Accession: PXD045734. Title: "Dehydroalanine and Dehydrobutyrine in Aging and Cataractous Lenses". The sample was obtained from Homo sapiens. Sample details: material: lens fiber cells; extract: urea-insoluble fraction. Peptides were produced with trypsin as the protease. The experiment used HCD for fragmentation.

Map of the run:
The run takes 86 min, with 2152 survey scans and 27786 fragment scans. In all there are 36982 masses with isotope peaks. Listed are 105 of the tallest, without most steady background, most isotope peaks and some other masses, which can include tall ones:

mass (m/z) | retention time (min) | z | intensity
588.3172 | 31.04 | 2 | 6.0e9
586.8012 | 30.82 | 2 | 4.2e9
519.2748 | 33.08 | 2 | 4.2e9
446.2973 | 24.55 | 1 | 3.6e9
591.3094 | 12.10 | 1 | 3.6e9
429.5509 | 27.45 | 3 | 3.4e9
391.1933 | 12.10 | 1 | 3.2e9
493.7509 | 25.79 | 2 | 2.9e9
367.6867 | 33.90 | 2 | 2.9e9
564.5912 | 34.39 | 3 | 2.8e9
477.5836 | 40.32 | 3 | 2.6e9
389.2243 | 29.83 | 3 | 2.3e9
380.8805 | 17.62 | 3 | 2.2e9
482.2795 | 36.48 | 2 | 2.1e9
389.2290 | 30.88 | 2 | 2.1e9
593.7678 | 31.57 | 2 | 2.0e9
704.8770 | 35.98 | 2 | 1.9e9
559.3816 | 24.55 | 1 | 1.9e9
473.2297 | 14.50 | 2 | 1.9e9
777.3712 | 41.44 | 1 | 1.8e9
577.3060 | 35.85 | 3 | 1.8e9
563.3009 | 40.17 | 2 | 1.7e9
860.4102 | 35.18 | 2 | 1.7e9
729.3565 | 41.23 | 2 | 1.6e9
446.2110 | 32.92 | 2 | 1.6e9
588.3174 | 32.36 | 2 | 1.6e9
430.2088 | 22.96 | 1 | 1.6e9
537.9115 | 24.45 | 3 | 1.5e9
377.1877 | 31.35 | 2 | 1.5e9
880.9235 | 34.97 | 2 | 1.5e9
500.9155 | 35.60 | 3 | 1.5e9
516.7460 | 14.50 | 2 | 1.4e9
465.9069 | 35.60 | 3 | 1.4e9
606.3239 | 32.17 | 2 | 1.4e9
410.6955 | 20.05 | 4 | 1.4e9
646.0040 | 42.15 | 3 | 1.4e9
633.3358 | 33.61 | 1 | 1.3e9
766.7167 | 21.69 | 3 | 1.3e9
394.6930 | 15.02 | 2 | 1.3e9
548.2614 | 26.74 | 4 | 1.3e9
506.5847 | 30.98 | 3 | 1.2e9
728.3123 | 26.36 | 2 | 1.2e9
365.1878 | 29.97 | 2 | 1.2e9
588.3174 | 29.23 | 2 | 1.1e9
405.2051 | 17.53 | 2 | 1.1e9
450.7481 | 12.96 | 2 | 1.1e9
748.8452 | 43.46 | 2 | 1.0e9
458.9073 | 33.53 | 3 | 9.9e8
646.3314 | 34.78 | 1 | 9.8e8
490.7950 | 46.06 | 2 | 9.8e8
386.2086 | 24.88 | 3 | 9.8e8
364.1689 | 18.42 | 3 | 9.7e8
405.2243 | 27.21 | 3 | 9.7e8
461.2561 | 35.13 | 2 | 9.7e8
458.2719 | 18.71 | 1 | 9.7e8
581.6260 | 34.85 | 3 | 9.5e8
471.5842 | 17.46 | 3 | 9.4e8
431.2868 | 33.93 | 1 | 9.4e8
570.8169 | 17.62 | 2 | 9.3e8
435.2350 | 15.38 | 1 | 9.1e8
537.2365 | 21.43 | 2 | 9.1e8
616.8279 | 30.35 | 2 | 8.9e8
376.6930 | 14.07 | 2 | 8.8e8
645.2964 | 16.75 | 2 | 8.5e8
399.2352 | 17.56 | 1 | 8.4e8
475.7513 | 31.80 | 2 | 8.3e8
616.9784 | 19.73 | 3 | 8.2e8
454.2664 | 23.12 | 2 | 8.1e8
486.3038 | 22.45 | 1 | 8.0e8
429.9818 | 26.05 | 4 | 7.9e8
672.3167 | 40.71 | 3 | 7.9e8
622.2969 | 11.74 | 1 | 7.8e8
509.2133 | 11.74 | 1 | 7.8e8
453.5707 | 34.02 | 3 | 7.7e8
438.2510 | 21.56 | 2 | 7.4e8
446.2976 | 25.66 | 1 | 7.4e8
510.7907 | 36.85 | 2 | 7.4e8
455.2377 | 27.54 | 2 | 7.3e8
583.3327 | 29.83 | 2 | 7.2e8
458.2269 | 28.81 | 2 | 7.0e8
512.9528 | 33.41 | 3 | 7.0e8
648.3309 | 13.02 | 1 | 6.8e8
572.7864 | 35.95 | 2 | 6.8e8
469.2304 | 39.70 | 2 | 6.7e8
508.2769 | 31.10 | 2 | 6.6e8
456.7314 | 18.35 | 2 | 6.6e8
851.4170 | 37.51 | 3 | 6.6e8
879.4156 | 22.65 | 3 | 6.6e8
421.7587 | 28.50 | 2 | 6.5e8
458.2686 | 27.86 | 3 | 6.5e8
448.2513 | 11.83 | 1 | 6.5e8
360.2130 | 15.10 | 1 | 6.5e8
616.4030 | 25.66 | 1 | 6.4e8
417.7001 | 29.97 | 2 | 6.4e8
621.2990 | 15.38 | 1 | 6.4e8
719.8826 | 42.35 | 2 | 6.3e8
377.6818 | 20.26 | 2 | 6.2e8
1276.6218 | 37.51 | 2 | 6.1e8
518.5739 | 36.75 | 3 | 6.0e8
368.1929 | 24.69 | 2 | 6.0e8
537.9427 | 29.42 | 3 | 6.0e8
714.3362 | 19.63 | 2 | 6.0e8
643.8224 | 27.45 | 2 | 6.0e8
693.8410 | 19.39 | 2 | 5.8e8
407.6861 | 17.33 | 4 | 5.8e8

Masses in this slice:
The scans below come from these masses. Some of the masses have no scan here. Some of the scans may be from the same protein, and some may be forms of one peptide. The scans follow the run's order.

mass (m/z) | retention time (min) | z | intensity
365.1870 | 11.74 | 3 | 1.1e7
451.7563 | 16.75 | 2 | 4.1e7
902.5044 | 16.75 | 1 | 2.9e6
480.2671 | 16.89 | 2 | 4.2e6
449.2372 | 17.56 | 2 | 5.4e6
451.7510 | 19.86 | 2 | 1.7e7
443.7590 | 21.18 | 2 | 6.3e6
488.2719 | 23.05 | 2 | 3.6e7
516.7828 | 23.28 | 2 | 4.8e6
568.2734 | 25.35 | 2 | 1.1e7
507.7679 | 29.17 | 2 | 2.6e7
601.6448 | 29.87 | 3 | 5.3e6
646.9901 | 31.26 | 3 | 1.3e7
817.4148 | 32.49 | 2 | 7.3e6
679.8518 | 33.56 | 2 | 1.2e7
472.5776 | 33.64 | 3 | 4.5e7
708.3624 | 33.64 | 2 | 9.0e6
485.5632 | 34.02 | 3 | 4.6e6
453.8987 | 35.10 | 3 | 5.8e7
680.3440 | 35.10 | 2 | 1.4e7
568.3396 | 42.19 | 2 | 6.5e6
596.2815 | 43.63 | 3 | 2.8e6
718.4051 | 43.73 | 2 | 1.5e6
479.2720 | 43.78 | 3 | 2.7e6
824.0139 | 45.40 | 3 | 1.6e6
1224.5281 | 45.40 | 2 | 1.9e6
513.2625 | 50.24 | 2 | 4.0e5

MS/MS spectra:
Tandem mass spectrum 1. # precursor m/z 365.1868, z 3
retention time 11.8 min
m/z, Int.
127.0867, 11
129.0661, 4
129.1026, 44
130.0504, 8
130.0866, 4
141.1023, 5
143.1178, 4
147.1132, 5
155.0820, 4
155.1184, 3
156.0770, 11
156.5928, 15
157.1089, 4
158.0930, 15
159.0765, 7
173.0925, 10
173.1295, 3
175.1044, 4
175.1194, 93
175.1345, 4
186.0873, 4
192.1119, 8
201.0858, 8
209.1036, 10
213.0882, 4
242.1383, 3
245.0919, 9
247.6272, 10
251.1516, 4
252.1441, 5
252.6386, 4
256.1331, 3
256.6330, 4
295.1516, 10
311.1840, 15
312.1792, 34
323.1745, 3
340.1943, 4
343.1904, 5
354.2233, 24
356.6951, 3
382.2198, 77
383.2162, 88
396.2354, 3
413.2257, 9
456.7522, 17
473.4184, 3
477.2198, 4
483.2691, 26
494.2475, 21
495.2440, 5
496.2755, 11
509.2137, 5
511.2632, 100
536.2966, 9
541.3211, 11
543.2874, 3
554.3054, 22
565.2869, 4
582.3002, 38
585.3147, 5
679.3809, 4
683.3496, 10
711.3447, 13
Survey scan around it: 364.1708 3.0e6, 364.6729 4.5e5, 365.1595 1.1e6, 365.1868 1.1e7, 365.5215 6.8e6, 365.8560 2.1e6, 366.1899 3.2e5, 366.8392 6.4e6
Identified fragments: 156.5928 y2++ | 157.1089 y1-H2O | 158.0930 y1-NH3 | 173.0925 internal AE-CO | 175.1194 y1 | 192.1119 y3++ | 201.0858 internal AE | 209.1036 internal AH | 247.6272 y4-H2O++ | 256.1331 b4++ | 256.6330 y4++ | 295.1516 y2-NH3 | 311.1840 b2 | 312.1792 y2 | 354.2233 a3 | 382.2198 b3 | 383.2162 y3 | 483.2691 a4 | 494.2475 y4-H2O | 511.2632 b4 | 554.3054 a5 | 565.2869 y5-H2O | 582.3002 b5 | 683.3496 a6 | 711.3447 b6
Top hit: [Carbamidomethyl]-RPAEAEAHR, probability 60%
Source protein: Flotillin-2 (FLOT2, Q14254), if the peptide is right

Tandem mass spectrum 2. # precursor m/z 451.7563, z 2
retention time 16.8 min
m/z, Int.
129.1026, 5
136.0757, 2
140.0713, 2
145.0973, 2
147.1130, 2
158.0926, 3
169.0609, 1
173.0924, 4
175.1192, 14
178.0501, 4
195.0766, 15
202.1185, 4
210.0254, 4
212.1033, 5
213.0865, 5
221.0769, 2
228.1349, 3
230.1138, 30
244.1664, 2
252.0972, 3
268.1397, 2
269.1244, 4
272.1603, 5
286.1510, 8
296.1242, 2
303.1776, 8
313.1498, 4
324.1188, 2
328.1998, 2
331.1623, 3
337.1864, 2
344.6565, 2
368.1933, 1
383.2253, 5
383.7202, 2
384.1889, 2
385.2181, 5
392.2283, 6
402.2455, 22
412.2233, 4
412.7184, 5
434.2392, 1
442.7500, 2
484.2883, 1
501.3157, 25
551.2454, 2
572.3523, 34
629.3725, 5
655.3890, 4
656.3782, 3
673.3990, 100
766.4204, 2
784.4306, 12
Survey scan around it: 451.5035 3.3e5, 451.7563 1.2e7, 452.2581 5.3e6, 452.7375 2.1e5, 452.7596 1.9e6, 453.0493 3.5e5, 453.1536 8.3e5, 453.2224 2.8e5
Identified fragments: 145.0973 internal TA-CO | 158.0926 y1-NH3 | 173.0924 internal TA | 175.1192 y1 | 202.1185 a2 | 212.1033 b2-H2O | 213.0865 b2-NH3 | 228.1349 internal VQ | 230.1138 b2 | 272.1603 internal TAV | 286.1510 y2-NH3 | 303.1776 y2 | 313.1498 b3-H2O | 328.1998 y6-H2O++ | 331.1623 b3 | 384.1889 b4-H2O | 385.2181 y3-NH3 | 392.2283 y7-H2O++ | 402.2455 y3 | 442.7500 prec-H2O++ | 484.2883 y4-NH3 | 501.3157 y4 | 572.3523 y5 | 655.3890 y6-H2O | 656.3782 y6-NH3 | 673.3990 y6 | 784.4306 y7-NH3
Top hit: TQTAVVQR, probability 99%
Source protein: Flotillin-2 (FLOT2, Q14254)

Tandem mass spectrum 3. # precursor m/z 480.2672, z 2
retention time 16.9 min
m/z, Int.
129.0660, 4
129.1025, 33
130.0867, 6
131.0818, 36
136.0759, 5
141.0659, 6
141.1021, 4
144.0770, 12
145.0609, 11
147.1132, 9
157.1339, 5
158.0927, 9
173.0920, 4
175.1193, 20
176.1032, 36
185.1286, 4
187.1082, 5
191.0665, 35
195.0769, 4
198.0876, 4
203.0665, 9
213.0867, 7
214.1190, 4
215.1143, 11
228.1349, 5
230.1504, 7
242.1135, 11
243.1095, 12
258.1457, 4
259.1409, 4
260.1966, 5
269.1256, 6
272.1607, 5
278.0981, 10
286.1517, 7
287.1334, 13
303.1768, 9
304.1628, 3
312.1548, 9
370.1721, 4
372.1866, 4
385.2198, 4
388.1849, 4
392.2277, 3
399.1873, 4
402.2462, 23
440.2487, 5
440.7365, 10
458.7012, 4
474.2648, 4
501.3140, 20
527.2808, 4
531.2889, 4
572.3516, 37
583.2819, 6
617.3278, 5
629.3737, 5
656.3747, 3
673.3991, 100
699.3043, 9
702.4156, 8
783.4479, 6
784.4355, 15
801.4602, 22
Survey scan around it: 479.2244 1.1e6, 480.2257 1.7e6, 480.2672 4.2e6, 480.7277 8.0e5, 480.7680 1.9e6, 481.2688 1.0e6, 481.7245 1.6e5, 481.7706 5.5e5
Compared with scan 2, this peptide measures about 57.02 Da heavier. Shared peaks include that scan's y1, y2, y3, y4, y5 and y6. Moved by the same mass: that scan's b2 to 287.1334, b3 to 388.1849.
Identified fragments: 131.0818 a1 | 158.0927 y1-NH3 | 173.0920 internal TA | 175.1193 y1 | 228.1349 internal VQ | 259.1409 a2 | 269.1256 b2-H2O | 272.1607 internal TAV | 286.1517 y2-NH3 | 287.1334 b2 | 303.1768 y2 | 370.1721 b3-H2O | 385.2198 y3-NH3 | 388.1849 b3 | 392.2277 y7-H2O++ | 402.2462 y3 | 501.3140 y4 | 572.3516 y5 | 656.3747 y6-NH3 | 673.3991 y6 | 783.4479 y7-H2O | 784.4355 y7-NH3 | 801.4602 y7
Top hit: [Carbamidomethyl]-TQTAVVQR, probability 85%
Source protein: Flotillin-2 (FLOT2, Q14254)

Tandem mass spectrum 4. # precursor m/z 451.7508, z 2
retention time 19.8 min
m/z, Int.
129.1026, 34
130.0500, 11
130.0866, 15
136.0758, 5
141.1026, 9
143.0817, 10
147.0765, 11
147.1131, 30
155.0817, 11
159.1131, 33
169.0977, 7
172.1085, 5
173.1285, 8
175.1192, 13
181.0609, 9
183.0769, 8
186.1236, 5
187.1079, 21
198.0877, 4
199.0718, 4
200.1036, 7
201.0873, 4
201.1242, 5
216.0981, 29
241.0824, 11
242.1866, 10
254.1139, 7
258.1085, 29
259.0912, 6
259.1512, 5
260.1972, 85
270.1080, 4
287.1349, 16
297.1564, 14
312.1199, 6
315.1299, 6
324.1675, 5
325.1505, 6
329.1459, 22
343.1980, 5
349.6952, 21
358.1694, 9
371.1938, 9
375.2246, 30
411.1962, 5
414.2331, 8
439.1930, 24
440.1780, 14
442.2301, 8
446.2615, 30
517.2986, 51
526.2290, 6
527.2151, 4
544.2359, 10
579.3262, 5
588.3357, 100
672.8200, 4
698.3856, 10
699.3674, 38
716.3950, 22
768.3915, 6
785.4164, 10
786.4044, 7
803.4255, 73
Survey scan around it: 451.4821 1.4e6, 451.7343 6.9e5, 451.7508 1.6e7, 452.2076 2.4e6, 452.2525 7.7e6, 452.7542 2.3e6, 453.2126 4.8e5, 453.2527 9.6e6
Identified fragments: 129.1026 y1-H2O | 130.0866 y1-NH3 | 143.0817 internal AA | 147.1131 y1 | 159.1131 a2 | 169.0977 b2-H2O | 172.1085 internal QA-CO | 187.1079 b2 | 198.0877 internal SQ-H2O | 200.1036 internal QA | 216.0981 internal SQ | 242.1866 y2-H2O | 258.1085 internal AAD | 259.1512 y5++ | 260.1972 y2 | 287.1349 internal SQA | 297.1564 b3-H2O | 329.1459 internal AAAD | 349.6952 y7-H2O++ | 358.1694 internal SQAA | 371.1938 internal AADL | 375.2246 y3 | 446.2615 y4 | 517.2986 y5 | 588.3357 y6 | 698.3856 y7-H2O | 699.3674 y7-NH3 | 716.3950 y7 | 785.4164 y8-H2O | 786.4044 y8-NH3 | 803.4255 y8
Top hit: VSQAAADLK, probability 99%
Source protein: Guanine nucleotide-binding protein G(I)/G(S)/G(O) subunit gamma-5 (GNG5, P63218) (or a close relative)

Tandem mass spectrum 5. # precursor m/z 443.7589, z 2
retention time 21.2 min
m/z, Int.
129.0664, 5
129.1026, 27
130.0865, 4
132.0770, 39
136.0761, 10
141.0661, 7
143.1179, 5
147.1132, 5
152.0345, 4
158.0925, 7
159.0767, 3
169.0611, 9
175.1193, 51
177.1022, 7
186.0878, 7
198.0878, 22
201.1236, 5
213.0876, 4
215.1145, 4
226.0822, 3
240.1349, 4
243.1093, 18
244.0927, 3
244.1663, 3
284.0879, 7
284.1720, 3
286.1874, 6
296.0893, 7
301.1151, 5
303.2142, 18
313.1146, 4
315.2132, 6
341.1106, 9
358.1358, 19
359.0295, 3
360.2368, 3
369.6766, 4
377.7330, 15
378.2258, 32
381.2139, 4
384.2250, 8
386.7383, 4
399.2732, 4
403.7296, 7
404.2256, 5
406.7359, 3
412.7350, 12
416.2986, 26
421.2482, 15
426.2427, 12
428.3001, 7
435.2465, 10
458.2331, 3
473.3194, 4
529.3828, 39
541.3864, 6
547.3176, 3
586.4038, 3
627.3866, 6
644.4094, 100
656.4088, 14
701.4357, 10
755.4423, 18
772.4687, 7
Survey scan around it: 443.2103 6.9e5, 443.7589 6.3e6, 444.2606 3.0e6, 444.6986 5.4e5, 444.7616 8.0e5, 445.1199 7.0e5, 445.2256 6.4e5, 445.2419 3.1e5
Identified fragments: 158.0925 y1-NH3 | 175.1193 y1 | 215.1145 a2 | 226.0822 b2-NH3 | 243.1093 b2 | 244.0927 internal QD | 286.1874 y2-NH3 | 303.2142 y2 | 341.1106 b3-NH3 | 358.1358 b3 | 377.7330 y6-H2O++ | 378.2258 y6-NH3++ | 386.7383 y6++ | 399.2732 y3-NH3 | 416.2986 y3 | 435.2465 prec-NH3++ | 529.3828 y4 | 627.3866 y5-NH3 | 644.4094 y5 | 755.4423 y6-NH3 | 772.4687 y6
Top hit: [Carbamidomethyl]-GQDLLKR, probability 85%
Source protein: Protein 4.1 (EPB41, P11171)

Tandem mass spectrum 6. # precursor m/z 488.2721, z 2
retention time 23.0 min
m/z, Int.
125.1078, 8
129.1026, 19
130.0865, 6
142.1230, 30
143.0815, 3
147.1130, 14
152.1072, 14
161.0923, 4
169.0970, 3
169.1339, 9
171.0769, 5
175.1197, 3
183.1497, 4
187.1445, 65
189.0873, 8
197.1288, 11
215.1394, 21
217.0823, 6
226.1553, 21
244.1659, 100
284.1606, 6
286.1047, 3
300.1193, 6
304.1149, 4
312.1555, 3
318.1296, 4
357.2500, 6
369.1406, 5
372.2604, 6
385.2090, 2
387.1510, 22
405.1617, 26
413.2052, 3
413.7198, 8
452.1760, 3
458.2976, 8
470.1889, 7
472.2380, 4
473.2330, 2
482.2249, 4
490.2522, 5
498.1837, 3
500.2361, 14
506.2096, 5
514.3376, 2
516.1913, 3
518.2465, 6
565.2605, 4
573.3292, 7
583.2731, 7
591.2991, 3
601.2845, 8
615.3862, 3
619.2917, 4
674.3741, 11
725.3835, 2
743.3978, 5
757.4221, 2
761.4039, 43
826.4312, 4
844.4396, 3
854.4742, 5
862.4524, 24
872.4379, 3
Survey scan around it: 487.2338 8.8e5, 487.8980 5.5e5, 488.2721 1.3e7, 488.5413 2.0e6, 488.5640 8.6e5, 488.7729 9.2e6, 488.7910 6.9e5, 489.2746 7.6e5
Identified fragments: 129.1026 y1-H2O | 130.0865 y1-NH3 | 147.1130 y1 | 161.0923 internal TS-CO | 171.0769 internal TS-H2O | 187.1445 a2 | 189.0873 internal TS | 197.1288 b2-H2O | 215.1394 b2 | 217.0823 internal TD | 226.1553 y2-H2O | 244.1659 y2 | 284.1606 b3-H2O | 286.1047 internal STD-H2O | 300.1193 internal TDT-H2O | 304.1149 internal STD | 318.1296 internal TDT | 357.2500 y3 | 385.2090 b4-H2O | 405.1617 internal TSTD | 458.2976 y4 | 490.2522 a5 | 500.2361 b5-H2O | 518.2465 b5 | 573.3292 y5 | 591.2991 a6 | 601.2845 b6-H2O | 619.2917 b6 | 674.3741 y6 | 743.3978 y7-H2O | 761.4039 y7 | 844.4396 y8-H2O | 862.4524 y8
Top hit: LTSTDTIPK, probability 99%
Source protein: Protein 4.1 (EPB41, P11171)

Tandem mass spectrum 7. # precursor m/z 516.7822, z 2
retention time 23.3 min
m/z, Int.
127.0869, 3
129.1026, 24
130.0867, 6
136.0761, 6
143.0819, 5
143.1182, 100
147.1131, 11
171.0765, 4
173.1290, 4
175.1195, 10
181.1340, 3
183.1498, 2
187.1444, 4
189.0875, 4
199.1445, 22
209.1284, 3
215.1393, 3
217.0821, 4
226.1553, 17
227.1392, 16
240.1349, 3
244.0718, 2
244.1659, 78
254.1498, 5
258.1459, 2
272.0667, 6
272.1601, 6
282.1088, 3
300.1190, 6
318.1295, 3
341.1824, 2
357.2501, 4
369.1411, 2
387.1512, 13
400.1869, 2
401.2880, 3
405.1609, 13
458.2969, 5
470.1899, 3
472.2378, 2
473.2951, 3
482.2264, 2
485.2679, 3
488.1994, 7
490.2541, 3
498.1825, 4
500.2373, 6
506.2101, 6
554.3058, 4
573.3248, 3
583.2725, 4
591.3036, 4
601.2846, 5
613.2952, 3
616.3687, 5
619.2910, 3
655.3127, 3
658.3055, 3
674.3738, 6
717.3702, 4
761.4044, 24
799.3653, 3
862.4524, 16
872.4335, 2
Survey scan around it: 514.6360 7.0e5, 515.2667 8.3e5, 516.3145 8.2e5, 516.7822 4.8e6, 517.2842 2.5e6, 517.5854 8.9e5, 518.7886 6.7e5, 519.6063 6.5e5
Compared with scan 6, this peptide measures about 57.02 Da heavier. The peaks in common include scan 6's y1, y2, y3, y4, y5, y6, y7 and y8. Moved by the same mass: that scan's b2 to 272.1601.
Identified fragments: 129.1026 y1-H2O | 130.0867 y1-NH3 | 143.1182 a1 | 147.1131 y1 | 171.0765 internal TS-H2O | 187.1444 internal TI-CO | 189.0875 internal TS | 215.1393 internal TI | 217.0821 internal TD | 226.1553 y2-H2O | 227.1392 y2-NH3 | 244.1659 y2 | 254.1498 b2-H2O | 272.1601 b2 | 300.1190 internal TDT-H2O | 318.1295 internal TDT | 341.1824 b3-H2O | 357.2501 y3 | 405.1609 internal TSTD | 458.2969 y4 | 573.3248 y5 | 658.3055 b6-H2O | 674.3738 y6 | 761.4044 y7 | 862.4524 y8
Top hit: [Carbamidomethyl]-LTSTDTIPK, probability 90%
Source protein: Protein 4.1 (EPB41, P11171)

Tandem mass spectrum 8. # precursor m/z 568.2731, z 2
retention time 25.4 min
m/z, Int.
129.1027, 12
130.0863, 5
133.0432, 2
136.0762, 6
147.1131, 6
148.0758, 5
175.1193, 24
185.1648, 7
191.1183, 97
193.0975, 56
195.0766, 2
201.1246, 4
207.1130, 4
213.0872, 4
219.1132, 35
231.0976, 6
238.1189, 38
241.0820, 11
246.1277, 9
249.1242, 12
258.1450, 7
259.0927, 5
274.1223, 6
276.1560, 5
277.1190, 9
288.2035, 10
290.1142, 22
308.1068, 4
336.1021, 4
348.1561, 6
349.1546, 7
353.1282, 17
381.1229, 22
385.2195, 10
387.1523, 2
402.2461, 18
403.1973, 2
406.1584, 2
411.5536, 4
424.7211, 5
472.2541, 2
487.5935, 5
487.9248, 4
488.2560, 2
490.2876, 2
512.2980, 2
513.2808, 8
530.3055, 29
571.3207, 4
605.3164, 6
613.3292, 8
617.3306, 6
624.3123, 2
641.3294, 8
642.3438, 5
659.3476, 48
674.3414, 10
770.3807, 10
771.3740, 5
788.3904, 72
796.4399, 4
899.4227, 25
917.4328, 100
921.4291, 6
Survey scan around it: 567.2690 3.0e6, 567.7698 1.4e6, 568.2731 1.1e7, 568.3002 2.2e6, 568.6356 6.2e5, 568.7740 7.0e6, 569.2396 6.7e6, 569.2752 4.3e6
Identified fragments: 175.1193 y1 | 191.1183 a2 | 219.1132 b2 | 231.0976 internal EE-CO | 241.0820 internal EE-H2O | 249.1242 internal FE-CO | 259.0927 internal EE | 277.1190 internal FE | 288.2035 y2 | 348.1561 b3 | 385.2195 y3-NH3 | 387.1523 internal EEQ | 402.2461 y3 | 406.1584 internal FEE | 512.2980 y4-H2O | 513.2808 y4-NH3 | 530.3055 y4 | 659.3476 y5 | 770.3807 y6-H2O | 788.3904 y6 | 899.4227 y7-H2O | 917.4328 y7
Top hit: AFEEEQNLR, probability 99%
Source protein: 4-hydroxyphenylpyruvate dioxygenase (HPD, P32754)

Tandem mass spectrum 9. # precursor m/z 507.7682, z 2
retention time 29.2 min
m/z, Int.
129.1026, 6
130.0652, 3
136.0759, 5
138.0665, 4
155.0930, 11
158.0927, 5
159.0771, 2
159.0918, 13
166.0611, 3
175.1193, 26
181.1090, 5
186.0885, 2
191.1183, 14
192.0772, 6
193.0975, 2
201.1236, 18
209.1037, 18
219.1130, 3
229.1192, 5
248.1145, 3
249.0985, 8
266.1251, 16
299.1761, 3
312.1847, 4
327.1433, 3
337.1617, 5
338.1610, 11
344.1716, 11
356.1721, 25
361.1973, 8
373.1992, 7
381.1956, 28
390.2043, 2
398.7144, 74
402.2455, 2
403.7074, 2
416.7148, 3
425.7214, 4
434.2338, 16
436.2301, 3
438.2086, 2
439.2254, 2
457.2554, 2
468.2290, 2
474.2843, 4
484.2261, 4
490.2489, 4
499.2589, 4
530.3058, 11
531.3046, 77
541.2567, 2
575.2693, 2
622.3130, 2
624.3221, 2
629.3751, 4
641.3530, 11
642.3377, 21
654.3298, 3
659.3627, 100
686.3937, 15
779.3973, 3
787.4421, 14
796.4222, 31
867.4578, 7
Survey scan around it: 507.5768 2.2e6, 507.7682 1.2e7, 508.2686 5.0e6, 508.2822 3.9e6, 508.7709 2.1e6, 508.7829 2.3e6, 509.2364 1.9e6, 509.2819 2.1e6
Identified fragments: 158.0927 y1-NH3 | 159.0918 W immonium | 175.1193 y1 | 181.1090 internal AH-CO | 186.0885 internal QG | 191.1183 a2 | 209.1037 internal AH | 219.1130 b2 | 266.1251 internal HQ | 337.1617 internal AHQ | 338.1610 b3-H2O | 344.1716 y2-NH3 | 356.1721 b3 | 361.1973 y2 | 390.2043 y6-NH3++ | 398.7144 y6++ | 425.7214 y7-NH3++ | 434.2338 y7++ | 436.2301 internal HQGL | 457.2554 y3-NH3 | 474.2843 y3 | 484.2261 b4 | 499.2589 prec-NH3++ | 531.3046 y4 | 541.2567 b5 | 642.3377 y5-NH3 | 654.3298 b6 | 659.3627 y5 | 779.3973 y6-NH3 | 796.4222 y6 | 867.4578 y7
Top hit: FAHQGLWR, probability 99%
Source protein: Lens fiber membrane intrinsic protein (LIM2, P55344)

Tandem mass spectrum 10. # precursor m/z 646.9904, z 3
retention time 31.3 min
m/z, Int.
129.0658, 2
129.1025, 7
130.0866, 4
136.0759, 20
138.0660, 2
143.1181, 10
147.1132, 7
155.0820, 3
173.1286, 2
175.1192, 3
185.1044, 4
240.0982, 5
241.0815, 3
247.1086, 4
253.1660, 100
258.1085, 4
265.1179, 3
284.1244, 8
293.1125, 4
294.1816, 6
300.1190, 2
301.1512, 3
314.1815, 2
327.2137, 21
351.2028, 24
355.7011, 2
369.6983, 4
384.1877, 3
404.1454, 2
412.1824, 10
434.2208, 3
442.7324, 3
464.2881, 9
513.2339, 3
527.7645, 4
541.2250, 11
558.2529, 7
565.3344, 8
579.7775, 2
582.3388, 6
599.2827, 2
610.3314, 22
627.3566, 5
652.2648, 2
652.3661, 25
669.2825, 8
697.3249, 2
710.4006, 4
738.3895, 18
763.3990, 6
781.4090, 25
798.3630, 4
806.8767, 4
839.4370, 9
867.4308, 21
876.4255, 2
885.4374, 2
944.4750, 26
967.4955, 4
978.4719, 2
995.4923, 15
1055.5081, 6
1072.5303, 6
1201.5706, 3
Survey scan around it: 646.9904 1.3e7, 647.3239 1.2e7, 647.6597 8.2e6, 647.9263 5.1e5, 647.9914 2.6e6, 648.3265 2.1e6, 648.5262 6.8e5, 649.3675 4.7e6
Identified fragments: 129.1025 y1-H2O | 130.0866 y1-NH3 | 136.0759 Y immonium | 143.1181 a1 | 147.1132 y1 | 155.0820 internal PG | 240.0982 internal EQ-H2O | 258.1085 internal EQ | 265.1179 internal YE-CO | 284.1244 internal PGE | 293.1125 internal YE | 294.1816 y2 | 327.2137 b2 | 351.2028 y3 | 369.6983 b6++ | 412.1824 internal PGEQ | 434.2208 b7++ | 464.2881 y4 | 527.7645 y9-H2O++ | 541.2250 internal PGEQE | 565.3344 y5 | 579.7775 b9++ | 582.3388 a5 | 610.3314 b5 | 652.3661 y6 | 669.2825 internal PGEQEQ | 738.3895 b6 | 763.3990 y7-H2O | 781.4090 y7 | 798.3630 y14-NH3++ | 806.8767 y14++ | 839.4370 a7 | 867.4308 b7 | 944.4750 y8 | 967.4955 a8 | 978.4719 b8-NH3 | 995.4923 b8 | 1055.5081 y9-NH3 | 1072.5303 y9 | 1201.5706 y10
Top hit: [Carbamidomethyl]-IRPGEQEQYESTIGFK, probability 70%
Source protein: Protein 4.1 (EPB41, P11171), if the peptide is right

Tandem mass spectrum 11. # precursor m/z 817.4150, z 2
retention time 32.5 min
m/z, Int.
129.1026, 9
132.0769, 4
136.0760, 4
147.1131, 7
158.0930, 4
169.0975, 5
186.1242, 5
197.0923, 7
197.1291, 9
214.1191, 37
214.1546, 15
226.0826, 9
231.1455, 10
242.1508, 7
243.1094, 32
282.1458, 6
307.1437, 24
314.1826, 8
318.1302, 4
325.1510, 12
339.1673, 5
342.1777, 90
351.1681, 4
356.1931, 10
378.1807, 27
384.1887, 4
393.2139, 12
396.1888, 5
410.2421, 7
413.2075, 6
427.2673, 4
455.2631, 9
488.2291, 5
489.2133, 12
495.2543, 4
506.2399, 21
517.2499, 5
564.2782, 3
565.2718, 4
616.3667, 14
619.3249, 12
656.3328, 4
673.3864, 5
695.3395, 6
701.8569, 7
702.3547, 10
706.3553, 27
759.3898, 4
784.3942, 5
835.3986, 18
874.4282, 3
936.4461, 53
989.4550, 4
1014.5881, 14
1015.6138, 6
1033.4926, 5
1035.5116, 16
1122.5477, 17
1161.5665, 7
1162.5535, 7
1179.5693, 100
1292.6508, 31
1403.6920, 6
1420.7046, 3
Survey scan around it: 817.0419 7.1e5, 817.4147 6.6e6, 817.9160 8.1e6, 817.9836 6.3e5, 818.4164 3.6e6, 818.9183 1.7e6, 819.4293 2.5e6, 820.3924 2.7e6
Identified fragments: 129.1026 y1-H2O | 147.1131 y1 | 186.1242 a2 | 197.0923 b2-NH3 | 214.1191 b2 | 214.1546 internal QI-CO | 242.1508 internal QI | 243.1094 internal NQ | 307.1437 y2 | 314.1826 a3 | 318.1302 internal TES | 325.1510 b3-NH3 | 342.1777 b3 | 356.1931 internal NQI | 378.1807 y3 | 427.2673 a4 | 455.2631 b4 | 488.2291 y4-H2O | 489.2133 y4-NH3 | 495.2543 b5-NH3 | 506.2399 y4 | 619.3249 y5 | 701.8569 y13-H2O++ | 702.3547 y13-H2O++ M+1 | 706.3553 y6 | 835.3986 y7 | 936.4461 y8 | 1035.5116 y9 | 1122.5477 y10 | 1161.5665 y11-H2O | 1179.5693 y11 | 1292.6508 y12 | 1403.6920 y13-NH3 | 1420.7046 y13
Top hit: VNQIGSVTESLQAC[Carbamidomethyl]K, probability 80%; else VNQIGSVTESIQAC[Carbamidomethyl]K, probability 15%
The sequence fits with Ile and with Leu.
Source protein: Alpha-enolase (ENO1, P06733) (or a close relative)

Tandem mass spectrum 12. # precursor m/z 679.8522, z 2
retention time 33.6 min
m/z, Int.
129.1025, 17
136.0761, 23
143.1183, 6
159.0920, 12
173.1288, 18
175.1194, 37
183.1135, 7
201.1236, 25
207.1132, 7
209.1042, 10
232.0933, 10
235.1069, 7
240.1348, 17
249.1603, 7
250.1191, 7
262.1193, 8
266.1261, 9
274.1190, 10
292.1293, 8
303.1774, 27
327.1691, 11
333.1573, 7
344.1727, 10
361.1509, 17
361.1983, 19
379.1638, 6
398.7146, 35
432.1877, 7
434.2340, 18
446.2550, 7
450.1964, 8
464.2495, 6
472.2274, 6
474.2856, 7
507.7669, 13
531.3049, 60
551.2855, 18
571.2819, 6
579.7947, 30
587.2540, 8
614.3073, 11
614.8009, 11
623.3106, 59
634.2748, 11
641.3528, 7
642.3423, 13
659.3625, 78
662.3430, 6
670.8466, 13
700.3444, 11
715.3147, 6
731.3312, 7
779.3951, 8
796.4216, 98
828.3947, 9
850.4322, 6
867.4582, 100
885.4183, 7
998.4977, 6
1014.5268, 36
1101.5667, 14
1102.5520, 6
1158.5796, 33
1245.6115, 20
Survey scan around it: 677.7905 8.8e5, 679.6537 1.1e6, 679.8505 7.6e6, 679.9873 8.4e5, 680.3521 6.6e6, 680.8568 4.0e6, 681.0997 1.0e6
Compared with scan 9, the neutral mass is about 344.17 Da heavier. Shared peaks include that scan's y2, y3, y4, y5, y6, y6++, y7 and y7++. Shifted by that mass: scan 9's b3 to 700.3444 (b7 here), b4 to 828.3947 (b8 here), b5 to 885.4183 (b9 here), b6 to 998.4977 (b10 here).
Identified fragments: 159.0920 W immonium | 173.1288 a2 | 175.1194 y1 | 183.1135 b2-H2O | 201.1236 b2 | 207.1132 internal SF-CO | 209.1042 internal AH | 232.0933 internal SGS | 235.1069 internal SF | 240.1348 b3-H2O | 266.1261 internal HQ | 274.1190 internal GSF-H2O | 292.1293 internal GSF | 327.1691 b4-H2O | 344.1727 y2-NH3 | 361.1983 y2 | 379.1638 internal SGSF | 398.7146 y6++ | 434.2340 y7++ | 474.2856 y3 | 507.7669 y8++ | 531.3049 y4 | 551.2855 y9++ | 571.2819 y10-NH3++ | 579.7947 y10++ | 614.3073 y11-H2O++ | 614.8009 y11-NH3++ | 623.3106 y11++ | 642.3423 y5-NH3 | 659.3625 y5 | 670.8466 prec-H2O++ | 700.3444 b7 | 779.3951 y6-NH3 | 796.4216 y6 | 828.3947 b8 | 850.4322 y7-NH3 | 867.4582 y7 | 885.4183 b9 | 998.4977 b10 | 1014.5268 y8 | 1101.5667 y9 | 1158.5796 y10 | 1245.6115 y11
Top hit: LSGSFAHQGLWR, probability 99%
Source protein: Lens fiber membrane intrinsic protein (LIM2, P55344)

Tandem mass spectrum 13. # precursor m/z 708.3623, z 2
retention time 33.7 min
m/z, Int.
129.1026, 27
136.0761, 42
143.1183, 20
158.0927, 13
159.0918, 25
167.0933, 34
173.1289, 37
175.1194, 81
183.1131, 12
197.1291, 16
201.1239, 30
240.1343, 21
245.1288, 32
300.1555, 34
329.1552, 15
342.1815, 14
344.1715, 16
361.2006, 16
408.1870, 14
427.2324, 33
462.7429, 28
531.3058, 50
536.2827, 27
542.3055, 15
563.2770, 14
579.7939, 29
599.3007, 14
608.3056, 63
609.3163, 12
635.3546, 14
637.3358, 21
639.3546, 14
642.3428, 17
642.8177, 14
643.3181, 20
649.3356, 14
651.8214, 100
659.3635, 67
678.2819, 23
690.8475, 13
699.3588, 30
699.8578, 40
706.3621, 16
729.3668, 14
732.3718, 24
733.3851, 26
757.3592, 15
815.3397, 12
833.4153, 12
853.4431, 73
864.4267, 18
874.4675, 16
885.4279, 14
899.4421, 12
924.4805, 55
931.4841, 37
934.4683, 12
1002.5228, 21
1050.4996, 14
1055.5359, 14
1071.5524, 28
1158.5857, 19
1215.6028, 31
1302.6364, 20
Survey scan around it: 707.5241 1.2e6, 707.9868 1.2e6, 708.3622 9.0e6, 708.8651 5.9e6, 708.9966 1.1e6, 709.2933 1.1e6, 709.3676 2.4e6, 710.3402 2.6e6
Compared with scan 12, this peptide measures about 57.02 Da heavier. The peaks in common include that scan's b2, y1, y2, y4 and y5. Shifted by that mass: that scan's b7 to 757.3592, b8 to 885.4279, b10 to 1055.5359, y6 to 853.4431, y7 to 924.4805.
Identified fragments: 158.0927 y1-NH3 | 159.0918 W immonium | 173.1289 a2 | 175.1194 y1 | 183.1131 b2-H2O | 201.1239 b2 | 240.1343 b3-H2O | 344.1715 y2-NH3 | 361.2006 y2 | 462.7429 y7++ | 531.3058 y4 | 536.2827 y8++ | 563.2770 b6 | 579.7939 y9++ | 599.3007 y10-H2O++ | 608.3056 y10++ | 642.3428 y5-NH3 | 642.8177 y11-H2O++ | 643.3181 y11-H2O++ M+1 | 651.8214 y11++ | 659.3635 y5 | 699.3588 prec-H2O++ | 699.8578 prec-NH3++ | 729.3668 a7 | 757.3592 b7 | 853.4431 y6 | 885.4279 b8 | 924.4805 y7 | 1055.5359 b10 | 1071.5524 y8 | 1158.5857 y9 | 1215.6028 y10 | 1302.6364 y11
Top hit: LSGSFAH[Carbamidomethyl]QGLWR, probability 90%
Source protein: Lens fiber membrane intrinsic protein (LIM2, P55344)

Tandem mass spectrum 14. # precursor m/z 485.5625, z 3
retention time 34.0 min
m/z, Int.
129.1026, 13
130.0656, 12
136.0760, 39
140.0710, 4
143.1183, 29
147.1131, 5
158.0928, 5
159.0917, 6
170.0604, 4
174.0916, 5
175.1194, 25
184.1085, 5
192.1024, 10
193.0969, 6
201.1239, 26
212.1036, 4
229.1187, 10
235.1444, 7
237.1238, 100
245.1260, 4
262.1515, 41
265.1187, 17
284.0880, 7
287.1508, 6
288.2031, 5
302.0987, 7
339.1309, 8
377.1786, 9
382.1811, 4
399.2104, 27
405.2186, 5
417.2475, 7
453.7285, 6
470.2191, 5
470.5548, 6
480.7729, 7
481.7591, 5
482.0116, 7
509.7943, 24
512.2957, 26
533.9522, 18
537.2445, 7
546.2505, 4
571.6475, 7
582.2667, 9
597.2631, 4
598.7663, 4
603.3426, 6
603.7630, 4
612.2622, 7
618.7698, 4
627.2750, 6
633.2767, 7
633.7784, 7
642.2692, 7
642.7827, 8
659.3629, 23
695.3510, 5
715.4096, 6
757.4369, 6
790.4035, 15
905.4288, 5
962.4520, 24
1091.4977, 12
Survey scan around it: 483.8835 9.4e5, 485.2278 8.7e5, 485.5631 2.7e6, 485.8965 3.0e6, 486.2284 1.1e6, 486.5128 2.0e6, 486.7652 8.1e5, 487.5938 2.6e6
Identified fragments: 136.0760 Y immonium | 158.0928 y1-NH3 | 175.1194 y1 | 201.1239 internal VE-CO | 229.1187 internal VE | 237.1238 a2 | 245.1260 y2-NH3 | 262.1515 y2 | 265.1187 b2 | 284.0880 internal EGD-H2O | 302.0987 internal EGD | 382.1811 y3-NH3 | 399.2104 y3 | 512.2957 y4 | 537.2445 y9-H2O++ | 546.2505 y9++ | 597.2631 b10++ | 659.3629 y5 | 790.4035 y6 | 905.4288 y7 | 962.4520 y8 | 1091.4977 y9
Top hit: TYVEGDMFLHSR, probability 99%
Source protein: Transmembrane protein 117 (TMEM117, Q9H0C3)

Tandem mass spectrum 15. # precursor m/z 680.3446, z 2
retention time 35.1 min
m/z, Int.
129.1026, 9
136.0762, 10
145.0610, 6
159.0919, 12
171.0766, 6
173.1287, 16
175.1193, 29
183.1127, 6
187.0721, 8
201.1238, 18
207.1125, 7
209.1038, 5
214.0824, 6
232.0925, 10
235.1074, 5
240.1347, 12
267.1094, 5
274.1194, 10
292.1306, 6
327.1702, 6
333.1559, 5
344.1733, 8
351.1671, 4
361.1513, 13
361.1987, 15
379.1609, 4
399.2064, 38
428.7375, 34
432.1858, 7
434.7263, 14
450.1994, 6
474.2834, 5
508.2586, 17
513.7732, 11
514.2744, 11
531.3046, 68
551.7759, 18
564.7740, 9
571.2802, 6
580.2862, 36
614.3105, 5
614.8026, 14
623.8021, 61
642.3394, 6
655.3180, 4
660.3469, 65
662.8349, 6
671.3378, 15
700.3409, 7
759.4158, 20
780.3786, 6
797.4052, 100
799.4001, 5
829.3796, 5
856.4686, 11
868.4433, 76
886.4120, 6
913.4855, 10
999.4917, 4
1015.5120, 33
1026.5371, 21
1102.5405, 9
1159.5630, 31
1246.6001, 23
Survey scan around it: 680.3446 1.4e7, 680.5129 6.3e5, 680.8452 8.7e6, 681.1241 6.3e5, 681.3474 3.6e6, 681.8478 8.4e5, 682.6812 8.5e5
Compared with scan 12, the neutral mass is about 0.98 Da heavier. Recurring here: scan 12's b2, b7, y1, y2, y3 and y4. Moved by the same mass: scan 12's b8 to 829.3796, b9 to 886.4120, b10 to 999.4917, y5 to 660.3469, y6 to 797.4052.
Identified fragments: 145.0610 internal SG | 159.0919 W immonium | 173.1287 a2 | 175.1193 y1 | 183.1127 b2-H2O | 187.0721 internal Q[Deamidated]G | 201.1238 b2 | 207.1125 internal SF-CO | 209.1038 internal AH | 214.0824 internal SGS-H2O | 232.0925 internal SGS | 235.1074 internal SF | 240.1347 b3-H2O | 267.1094 internal HQ[Deamidated] | 274.1194 internal GSF-H2O | 292.1306 internal GSF | 327.1702 b4-H2O | 344.1733 y2-NH3 | 361.1987 y2 | 379.1609 internal SGSF | 399.2064 y6++ | 434.7263 y7++ | 474.2834 y3 | 508.2586 y8++ | 514.2744 y4-NH3 | 531.3046 y4 | 551.7759 y9++ | 571.2802 y10-H2O++ | 580.2862 y10++ | 614.8026 y11-H2O++ | 623.8021 y11++ | 660.3469 y5 | 671.3378 prec-H2O++ | 700.3409 b7 | 780.3786 y6-NH3 | 797.4052 y6 | 829.3796 b8 | 868.4433 y7 | 886.4120 b9 | 999.4917 b10 | 1015.5120 y8 | 1102.5405 y9 | 1159.5630 y10 | 1246.6001 y11
Top hit: LSGSFAHQ[Deamidated]GLWR, probability 99%
Source protein: Lens fiber membrane intrinsic protein (LIM2, P55344)

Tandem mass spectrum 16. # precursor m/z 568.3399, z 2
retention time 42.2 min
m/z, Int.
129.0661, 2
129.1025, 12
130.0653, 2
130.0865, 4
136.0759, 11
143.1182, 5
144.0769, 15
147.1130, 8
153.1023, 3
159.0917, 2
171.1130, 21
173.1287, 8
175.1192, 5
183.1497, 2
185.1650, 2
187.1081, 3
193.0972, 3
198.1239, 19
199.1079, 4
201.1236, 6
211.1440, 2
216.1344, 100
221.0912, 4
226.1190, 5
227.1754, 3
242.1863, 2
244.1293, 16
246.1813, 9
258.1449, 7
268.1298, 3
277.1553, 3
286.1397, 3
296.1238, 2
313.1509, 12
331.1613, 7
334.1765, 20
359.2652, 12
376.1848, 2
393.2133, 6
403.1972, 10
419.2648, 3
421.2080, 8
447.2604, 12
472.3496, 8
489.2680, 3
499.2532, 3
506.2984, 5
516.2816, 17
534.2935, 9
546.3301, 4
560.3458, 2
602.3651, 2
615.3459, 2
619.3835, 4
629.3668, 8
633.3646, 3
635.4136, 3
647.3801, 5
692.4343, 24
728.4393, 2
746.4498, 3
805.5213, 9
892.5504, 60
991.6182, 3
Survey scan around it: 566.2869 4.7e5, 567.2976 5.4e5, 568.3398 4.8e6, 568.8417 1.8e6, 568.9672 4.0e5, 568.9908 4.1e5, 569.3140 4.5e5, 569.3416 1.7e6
Identified fragments: 129.1025 y1-H2O | 130.0865 y1-NH3 | 136.0759 Y immonium | 143.1182 internal IG-CO | 147.1130 y1 | 171.1130 internal IG | 173.1287 internal SI-CO | 187.1081 internal VS | 193.0972 internal GY-CO | 201.1236 internal SI | 216.1344 a2 | 221.0912 internal GY | 226.1190 b2-H2O | 227.1754 internal LL | 244.1293 b2 | 246.1813 y2 | 258.1449 internal SIG | 277.1553 internal YL | 313.1509 b3-H2O | 331.1613 b3 | 334.1765 internal IGY | 359.2652 y3 | 421.2080 internal SIGY | 447.2604 internal IGYL | 472.3496 y4 | 635.4136 y5 | 692.4343 y6 | 805.5213 y7 | 892.5504 y8 | 991.6182 y9
Top hit: [Carbamidomethyl]-SVSIGYLLVK, probability 80%
Source protein: Collagen alpha-2(IV) chain (COL4A2, P08572), if the peptide is right

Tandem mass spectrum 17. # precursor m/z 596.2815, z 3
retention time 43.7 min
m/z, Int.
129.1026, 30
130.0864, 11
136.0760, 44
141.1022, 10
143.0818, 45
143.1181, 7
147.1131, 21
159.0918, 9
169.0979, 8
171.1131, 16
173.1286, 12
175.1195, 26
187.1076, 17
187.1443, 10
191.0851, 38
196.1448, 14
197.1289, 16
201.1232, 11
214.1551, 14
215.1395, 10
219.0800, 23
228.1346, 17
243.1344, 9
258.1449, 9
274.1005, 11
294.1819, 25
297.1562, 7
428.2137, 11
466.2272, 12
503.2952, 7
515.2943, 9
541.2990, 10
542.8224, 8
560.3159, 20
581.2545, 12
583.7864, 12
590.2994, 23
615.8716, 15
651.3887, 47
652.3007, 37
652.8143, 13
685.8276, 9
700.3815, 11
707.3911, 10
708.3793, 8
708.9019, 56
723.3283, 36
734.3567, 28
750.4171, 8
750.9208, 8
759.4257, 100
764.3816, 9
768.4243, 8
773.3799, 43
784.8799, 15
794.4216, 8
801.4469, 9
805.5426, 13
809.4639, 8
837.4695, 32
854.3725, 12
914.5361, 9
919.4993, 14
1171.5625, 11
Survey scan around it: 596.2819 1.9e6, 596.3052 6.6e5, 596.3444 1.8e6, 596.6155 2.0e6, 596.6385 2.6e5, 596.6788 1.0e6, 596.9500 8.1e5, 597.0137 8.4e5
Identified fragments: 129.1026 y1-H2O | 130.0864 y1-NH3 | 147.1131 y1 | 191.0851 a2 | 201.1232 y2-NH3 | 219.0800 b2 | 685.8276 y12++ | 734.3567 y13++ | 784.8799 y14++ | 1171.5625 y10
Top hit: SMTPAQADLEFLENAK + a sodium ion in place of a proton (+21.982 Da) (site open), probability 40%
Source protein: Protein 4.1 (EPB41, P11171), if the peptide is right

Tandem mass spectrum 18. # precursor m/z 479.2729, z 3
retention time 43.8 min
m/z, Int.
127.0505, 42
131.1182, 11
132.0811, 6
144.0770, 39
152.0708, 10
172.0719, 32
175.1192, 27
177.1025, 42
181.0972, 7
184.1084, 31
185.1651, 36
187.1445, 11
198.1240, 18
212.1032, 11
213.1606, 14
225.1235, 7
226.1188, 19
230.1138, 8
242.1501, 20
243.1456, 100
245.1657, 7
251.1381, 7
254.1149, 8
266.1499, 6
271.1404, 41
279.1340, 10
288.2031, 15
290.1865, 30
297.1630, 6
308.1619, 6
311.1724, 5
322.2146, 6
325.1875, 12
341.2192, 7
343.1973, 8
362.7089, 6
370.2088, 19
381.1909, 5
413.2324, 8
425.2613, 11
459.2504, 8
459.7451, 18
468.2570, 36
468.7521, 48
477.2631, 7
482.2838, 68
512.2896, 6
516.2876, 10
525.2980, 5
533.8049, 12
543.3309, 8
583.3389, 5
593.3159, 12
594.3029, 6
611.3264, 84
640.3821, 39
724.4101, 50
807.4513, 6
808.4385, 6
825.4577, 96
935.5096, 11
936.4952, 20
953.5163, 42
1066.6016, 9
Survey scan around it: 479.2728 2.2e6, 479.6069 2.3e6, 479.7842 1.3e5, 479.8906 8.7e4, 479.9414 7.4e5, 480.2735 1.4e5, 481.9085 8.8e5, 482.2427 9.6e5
Identified fragments: 144.0770 a1 | 172.0719 b1 | 175.1192 y1 | 185.1651 internal VL-CO | 212.1032 internal QT-H2O | 213.1606 internal VL | 230.1138 internal QT | 242.1501 internal LQ | 243.1456 a2 | 254.1149 b2-NH3 | 271.1404 b2 | 288.2031 y2 | 297.1630 y5-H2O++ | 325.1875 internal LQT-H2O | 341.2192 internal VLQ | 343.1973 internal LQT | 362.7089 y6++ | 370.2088 b3 | 413.2324 y7++ | 425.2613 y3 | 468.2570 y8-H2O++ | 468.7521 y8-NH3++ | 477.2631 y8++ | 482.2838 y4 | 533.8049 y9++ | 583.3389 y10++ | 593.3159 y5-H2O | 594.3029 y5-NH3 | 611.3264 y5 | 724.4101 y6 | 807.4513 y7-H2O | 808.4385 y7-NH3 | 825.4577 y7 | 935.5096 y8-H2O | 936.4952 y8-NH3 | 953.5163 y8 | 1066.6016 y9
Top hit: [Carbamidomethyl]-NVVLQTLEGHLR, probability 90%
Source protein: Flotillin-2 (FLOT2, Q14254)

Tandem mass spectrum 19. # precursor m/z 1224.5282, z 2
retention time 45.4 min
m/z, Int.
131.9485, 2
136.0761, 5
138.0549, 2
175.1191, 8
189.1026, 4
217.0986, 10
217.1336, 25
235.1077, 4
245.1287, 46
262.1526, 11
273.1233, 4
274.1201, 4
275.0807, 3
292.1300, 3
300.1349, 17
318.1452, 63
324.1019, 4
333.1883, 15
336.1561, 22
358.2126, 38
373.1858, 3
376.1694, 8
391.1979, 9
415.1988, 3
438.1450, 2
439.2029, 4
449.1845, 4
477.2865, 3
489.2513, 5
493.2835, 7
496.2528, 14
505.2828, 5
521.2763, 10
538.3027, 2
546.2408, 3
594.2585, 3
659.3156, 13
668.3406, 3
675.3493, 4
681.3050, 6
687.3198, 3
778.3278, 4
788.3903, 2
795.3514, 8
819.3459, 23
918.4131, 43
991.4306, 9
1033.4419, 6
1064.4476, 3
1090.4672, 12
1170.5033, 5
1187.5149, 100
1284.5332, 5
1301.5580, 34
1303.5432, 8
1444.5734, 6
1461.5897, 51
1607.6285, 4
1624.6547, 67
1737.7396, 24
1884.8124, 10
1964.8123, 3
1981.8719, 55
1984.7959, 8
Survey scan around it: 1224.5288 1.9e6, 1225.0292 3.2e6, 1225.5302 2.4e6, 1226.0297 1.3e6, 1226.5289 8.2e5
Identified fragments: 136.0761 Y immonium | 175.1191 y1 | 217.0986 b2-H2O | 217.1336 internal PF-CO | 235.1077 b2 | 245.1287 internal PF | 262.1526 y2 | 275.0807 internal C[Carbamidomethyl]N | 318.1452 b3-H2O | 324.1019 internal YC[Carbamidomethyl] | 333.1883 y3 | 336.1561 b3 | 358.2126 internal PFL | 376.1694 internal MPF | 438.1450 internal YC[Carbamidomethyl]N | 449.1845 b4-H2O | 489.2513 internal MPFL | 496.2528 y4 | 521.2763 internal PFLY | 546.2408 b5-H2O | 594.2585 y10++ | 659.3156 y5 | 681.3050 internal PFLYC[Carbamidomethyl] | 795.3514 internal PFLYC[Carbamidomethyl]N | 819.3459 y6 | 918.4131 y7 | 991.4306 y16++ | 1033.4419 y8 | 1090.4672 y9 | 1187.5149 y10 | 1284.5332 y11-NH3 | 1301.5580 y11 | 1444.5734 y12-NH3 | 1461.5897 y12 | 1607.6285 y13-NH3 | 1624.6547 y13 | 1737.7396 y14 | 1884.8124 y15 | 1981.8719 y16
Top hit: FSTMPFLYC[Carbamidomethyl]NPGDVC[Carbamidomethyl]YYASR, probability 99%
Source protein: Collagen alpha-2(IV) chain (COL4A2, P08572)

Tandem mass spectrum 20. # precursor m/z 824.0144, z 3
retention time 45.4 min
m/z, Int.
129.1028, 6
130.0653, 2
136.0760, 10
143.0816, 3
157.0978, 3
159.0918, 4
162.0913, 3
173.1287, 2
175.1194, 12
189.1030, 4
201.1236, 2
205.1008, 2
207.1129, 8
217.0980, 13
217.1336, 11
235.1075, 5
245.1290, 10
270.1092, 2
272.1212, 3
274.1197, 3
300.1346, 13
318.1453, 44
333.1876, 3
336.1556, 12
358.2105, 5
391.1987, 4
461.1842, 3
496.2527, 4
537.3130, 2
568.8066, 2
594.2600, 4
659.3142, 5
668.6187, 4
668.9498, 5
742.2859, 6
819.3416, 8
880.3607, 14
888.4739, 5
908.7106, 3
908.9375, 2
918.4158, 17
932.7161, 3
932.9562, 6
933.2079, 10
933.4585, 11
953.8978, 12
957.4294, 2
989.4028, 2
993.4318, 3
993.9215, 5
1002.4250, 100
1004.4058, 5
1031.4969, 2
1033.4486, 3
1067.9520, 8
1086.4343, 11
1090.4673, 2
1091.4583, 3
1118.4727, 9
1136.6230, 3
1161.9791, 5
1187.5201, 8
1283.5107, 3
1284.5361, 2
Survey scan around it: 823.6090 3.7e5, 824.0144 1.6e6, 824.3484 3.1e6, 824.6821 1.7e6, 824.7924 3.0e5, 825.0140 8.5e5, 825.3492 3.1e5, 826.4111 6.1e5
Identified fragments: -
Top hit: unknown

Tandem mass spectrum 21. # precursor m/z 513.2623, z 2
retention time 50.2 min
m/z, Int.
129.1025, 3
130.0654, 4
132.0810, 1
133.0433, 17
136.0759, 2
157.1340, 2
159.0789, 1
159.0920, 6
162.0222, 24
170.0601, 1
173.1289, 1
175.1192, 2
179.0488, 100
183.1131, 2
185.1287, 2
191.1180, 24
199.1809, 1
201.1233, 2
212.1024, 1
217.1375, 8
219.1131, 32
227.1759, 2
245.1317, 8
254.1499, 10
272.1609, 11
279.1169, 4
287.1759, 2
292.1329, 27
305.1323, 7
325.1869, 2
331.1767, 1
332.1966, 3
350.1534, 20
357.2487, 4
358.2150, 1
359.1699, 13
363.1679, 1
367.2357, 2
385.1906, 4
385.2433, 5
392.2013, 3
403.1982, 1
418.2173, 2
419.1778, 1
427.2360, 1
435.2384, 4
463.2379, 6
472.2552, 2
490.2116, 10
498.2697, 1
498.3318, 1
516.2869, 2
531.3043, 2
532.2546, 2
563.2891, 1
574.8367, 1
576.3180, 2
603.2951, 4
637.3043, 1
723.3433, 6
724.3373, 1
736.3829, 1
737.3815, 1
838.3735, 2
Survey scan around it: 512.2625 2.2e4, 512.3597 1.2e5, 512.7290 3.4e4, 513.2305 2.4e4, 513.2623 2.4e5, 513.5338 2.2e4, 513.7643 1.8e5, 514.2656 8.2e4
Identified fragments: 133.0433 C(cam) immonium | 157.1340 internal AL-CO | 173.1289 internal LS-CO | 179.0488 y1 | 183.1131 internal LS-H2O | 185.1287 internal AL | 191.1180 a2 | 199.1809 internal IL-CO | 201.1233 internal LS | 217.1375 internal MI-CO | 219.1131 b2 | 227.1759 internal IL | 245.1317 internal MI | 254.1499 internal LSA-H2O | 272.1609 internal LSA | 279.1169 internal FM | 292.1329 y2 | 350.1534 b3 | 358.2150 internal MIL | 363.1679 y3 | 385.2433 internal ILSA | 392.2013 internal FMI | 463.2379 b4 | 563.2891 y5 | 576.3180 b5
Top hit: AFMILSALC[Carbamidomethyl], probability 99%
Source protein: Lens fiber membrane intrinsic protein (LIM2, P55344)

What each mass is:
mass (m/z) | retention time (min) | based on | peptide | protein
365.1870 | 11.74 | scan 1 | [Carbamidomethyl]-RPAEAEAHR (uncertain) | FLOT2, if the peptide is right
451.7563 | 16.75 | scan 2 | TQTAVVQR | FLOT2
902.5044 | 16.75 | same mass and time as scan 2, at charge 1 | TQTAVVQR | FLOT2
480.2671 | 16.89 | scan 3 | [Carbamidomethyl]-TQTAVVQR | FLOT2
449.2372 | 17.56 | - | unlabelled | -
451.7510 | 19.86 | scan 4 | VSQAAADLK | GNG5 (or a close relative)
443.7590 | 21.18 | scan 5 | [Carbamidomethyl]-GQDLLKR | EPB41
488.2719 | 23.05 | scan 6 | LTSTDTIPK | EPB41
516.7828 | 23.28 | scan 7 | [Carbamidomethyl]-LTSTDTIPK | EPB41
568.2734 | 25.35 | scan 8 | AFEEEQNLR | HPD
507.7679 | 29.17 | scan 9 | FAHQGLWR | LIM2
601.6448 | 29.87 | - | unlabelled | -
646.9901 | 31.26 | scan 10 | [Carbamidomethyl]-IRPGEQEQYESTIGFK (uncertain) | EPB41, if the peptide is right
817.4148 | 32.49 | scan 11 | VNQIGSVTESLQAC[Carbamidomethyl]K (I or L uncertain) | ENO1 (or a close relative)
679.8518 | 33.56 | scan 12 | LSGSFAHQGLWR | LIM2
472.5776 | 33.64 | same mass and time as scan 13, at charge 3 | LSGSFAH[Carbamidomethyl]QGLWR | LIM2
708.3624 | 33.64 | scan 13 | LSGSFAH[Carbamidomethyl]QGLWR | LIM2
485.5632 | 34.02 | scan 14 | TYVEGDMFLHSR | TMEM117
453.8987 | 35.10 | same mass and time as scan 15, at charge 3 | LSGSFAHQ[Deamidated]GLWR | LIM2
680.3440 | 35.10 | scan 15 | LSGSFAHQ[Deamidated]GLWR | LIM2
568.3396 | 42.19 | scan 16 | [Carbamidomethyl]-SVSIGYLLVK (uncertain) | COL4A2, if the peptide is right
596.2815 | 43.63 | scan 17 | SMTPAQADLEFLENAK, carrying a sodium ion in place of a proton (+21.982 Da) at an undetermined site (only a guess) | EPB41, if the peptide is right
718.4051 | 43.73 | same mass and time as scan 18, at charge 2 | [Carbamidomethyl]-NVVLQTLEGHLR | FLOT2
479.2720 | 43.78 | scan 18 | [Carbamidomethyl]-NVVLQTLEGHLR | FLOT2
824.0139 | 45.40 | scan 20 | unlabelled | -
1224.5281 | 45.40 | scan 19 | FSTMPFLYC[Carbamidomethyl]NPGDVC[Carbamidomethyl]YYASR | COL4A2
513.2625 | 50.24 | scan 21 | AFMILSALC[Carbamidomethyl] | LIM2

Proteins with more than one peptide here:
- Scans 2, 3 and 18: 2 peptides of Flotillin-2 (FLOT2, Q14254). These scans cover residues 101-112 and 170-177 of its 428 residues. Scan 1 may belong here too.
- Scans 5, 6 and 7: 2 peptides of Protein 4.1 (EPB41, P11171). These scans cover residues 232-238 and 489-497 of its 864 residues. Scans 10 and 17 may belong here too.
- Scans 9, 12, 13, 15 and 21: 3 peptides of Lens fiber membrane intrinsic protein (LIM2, P55344). These scans cover residues 33-44 and 66-74 of its 173 residues.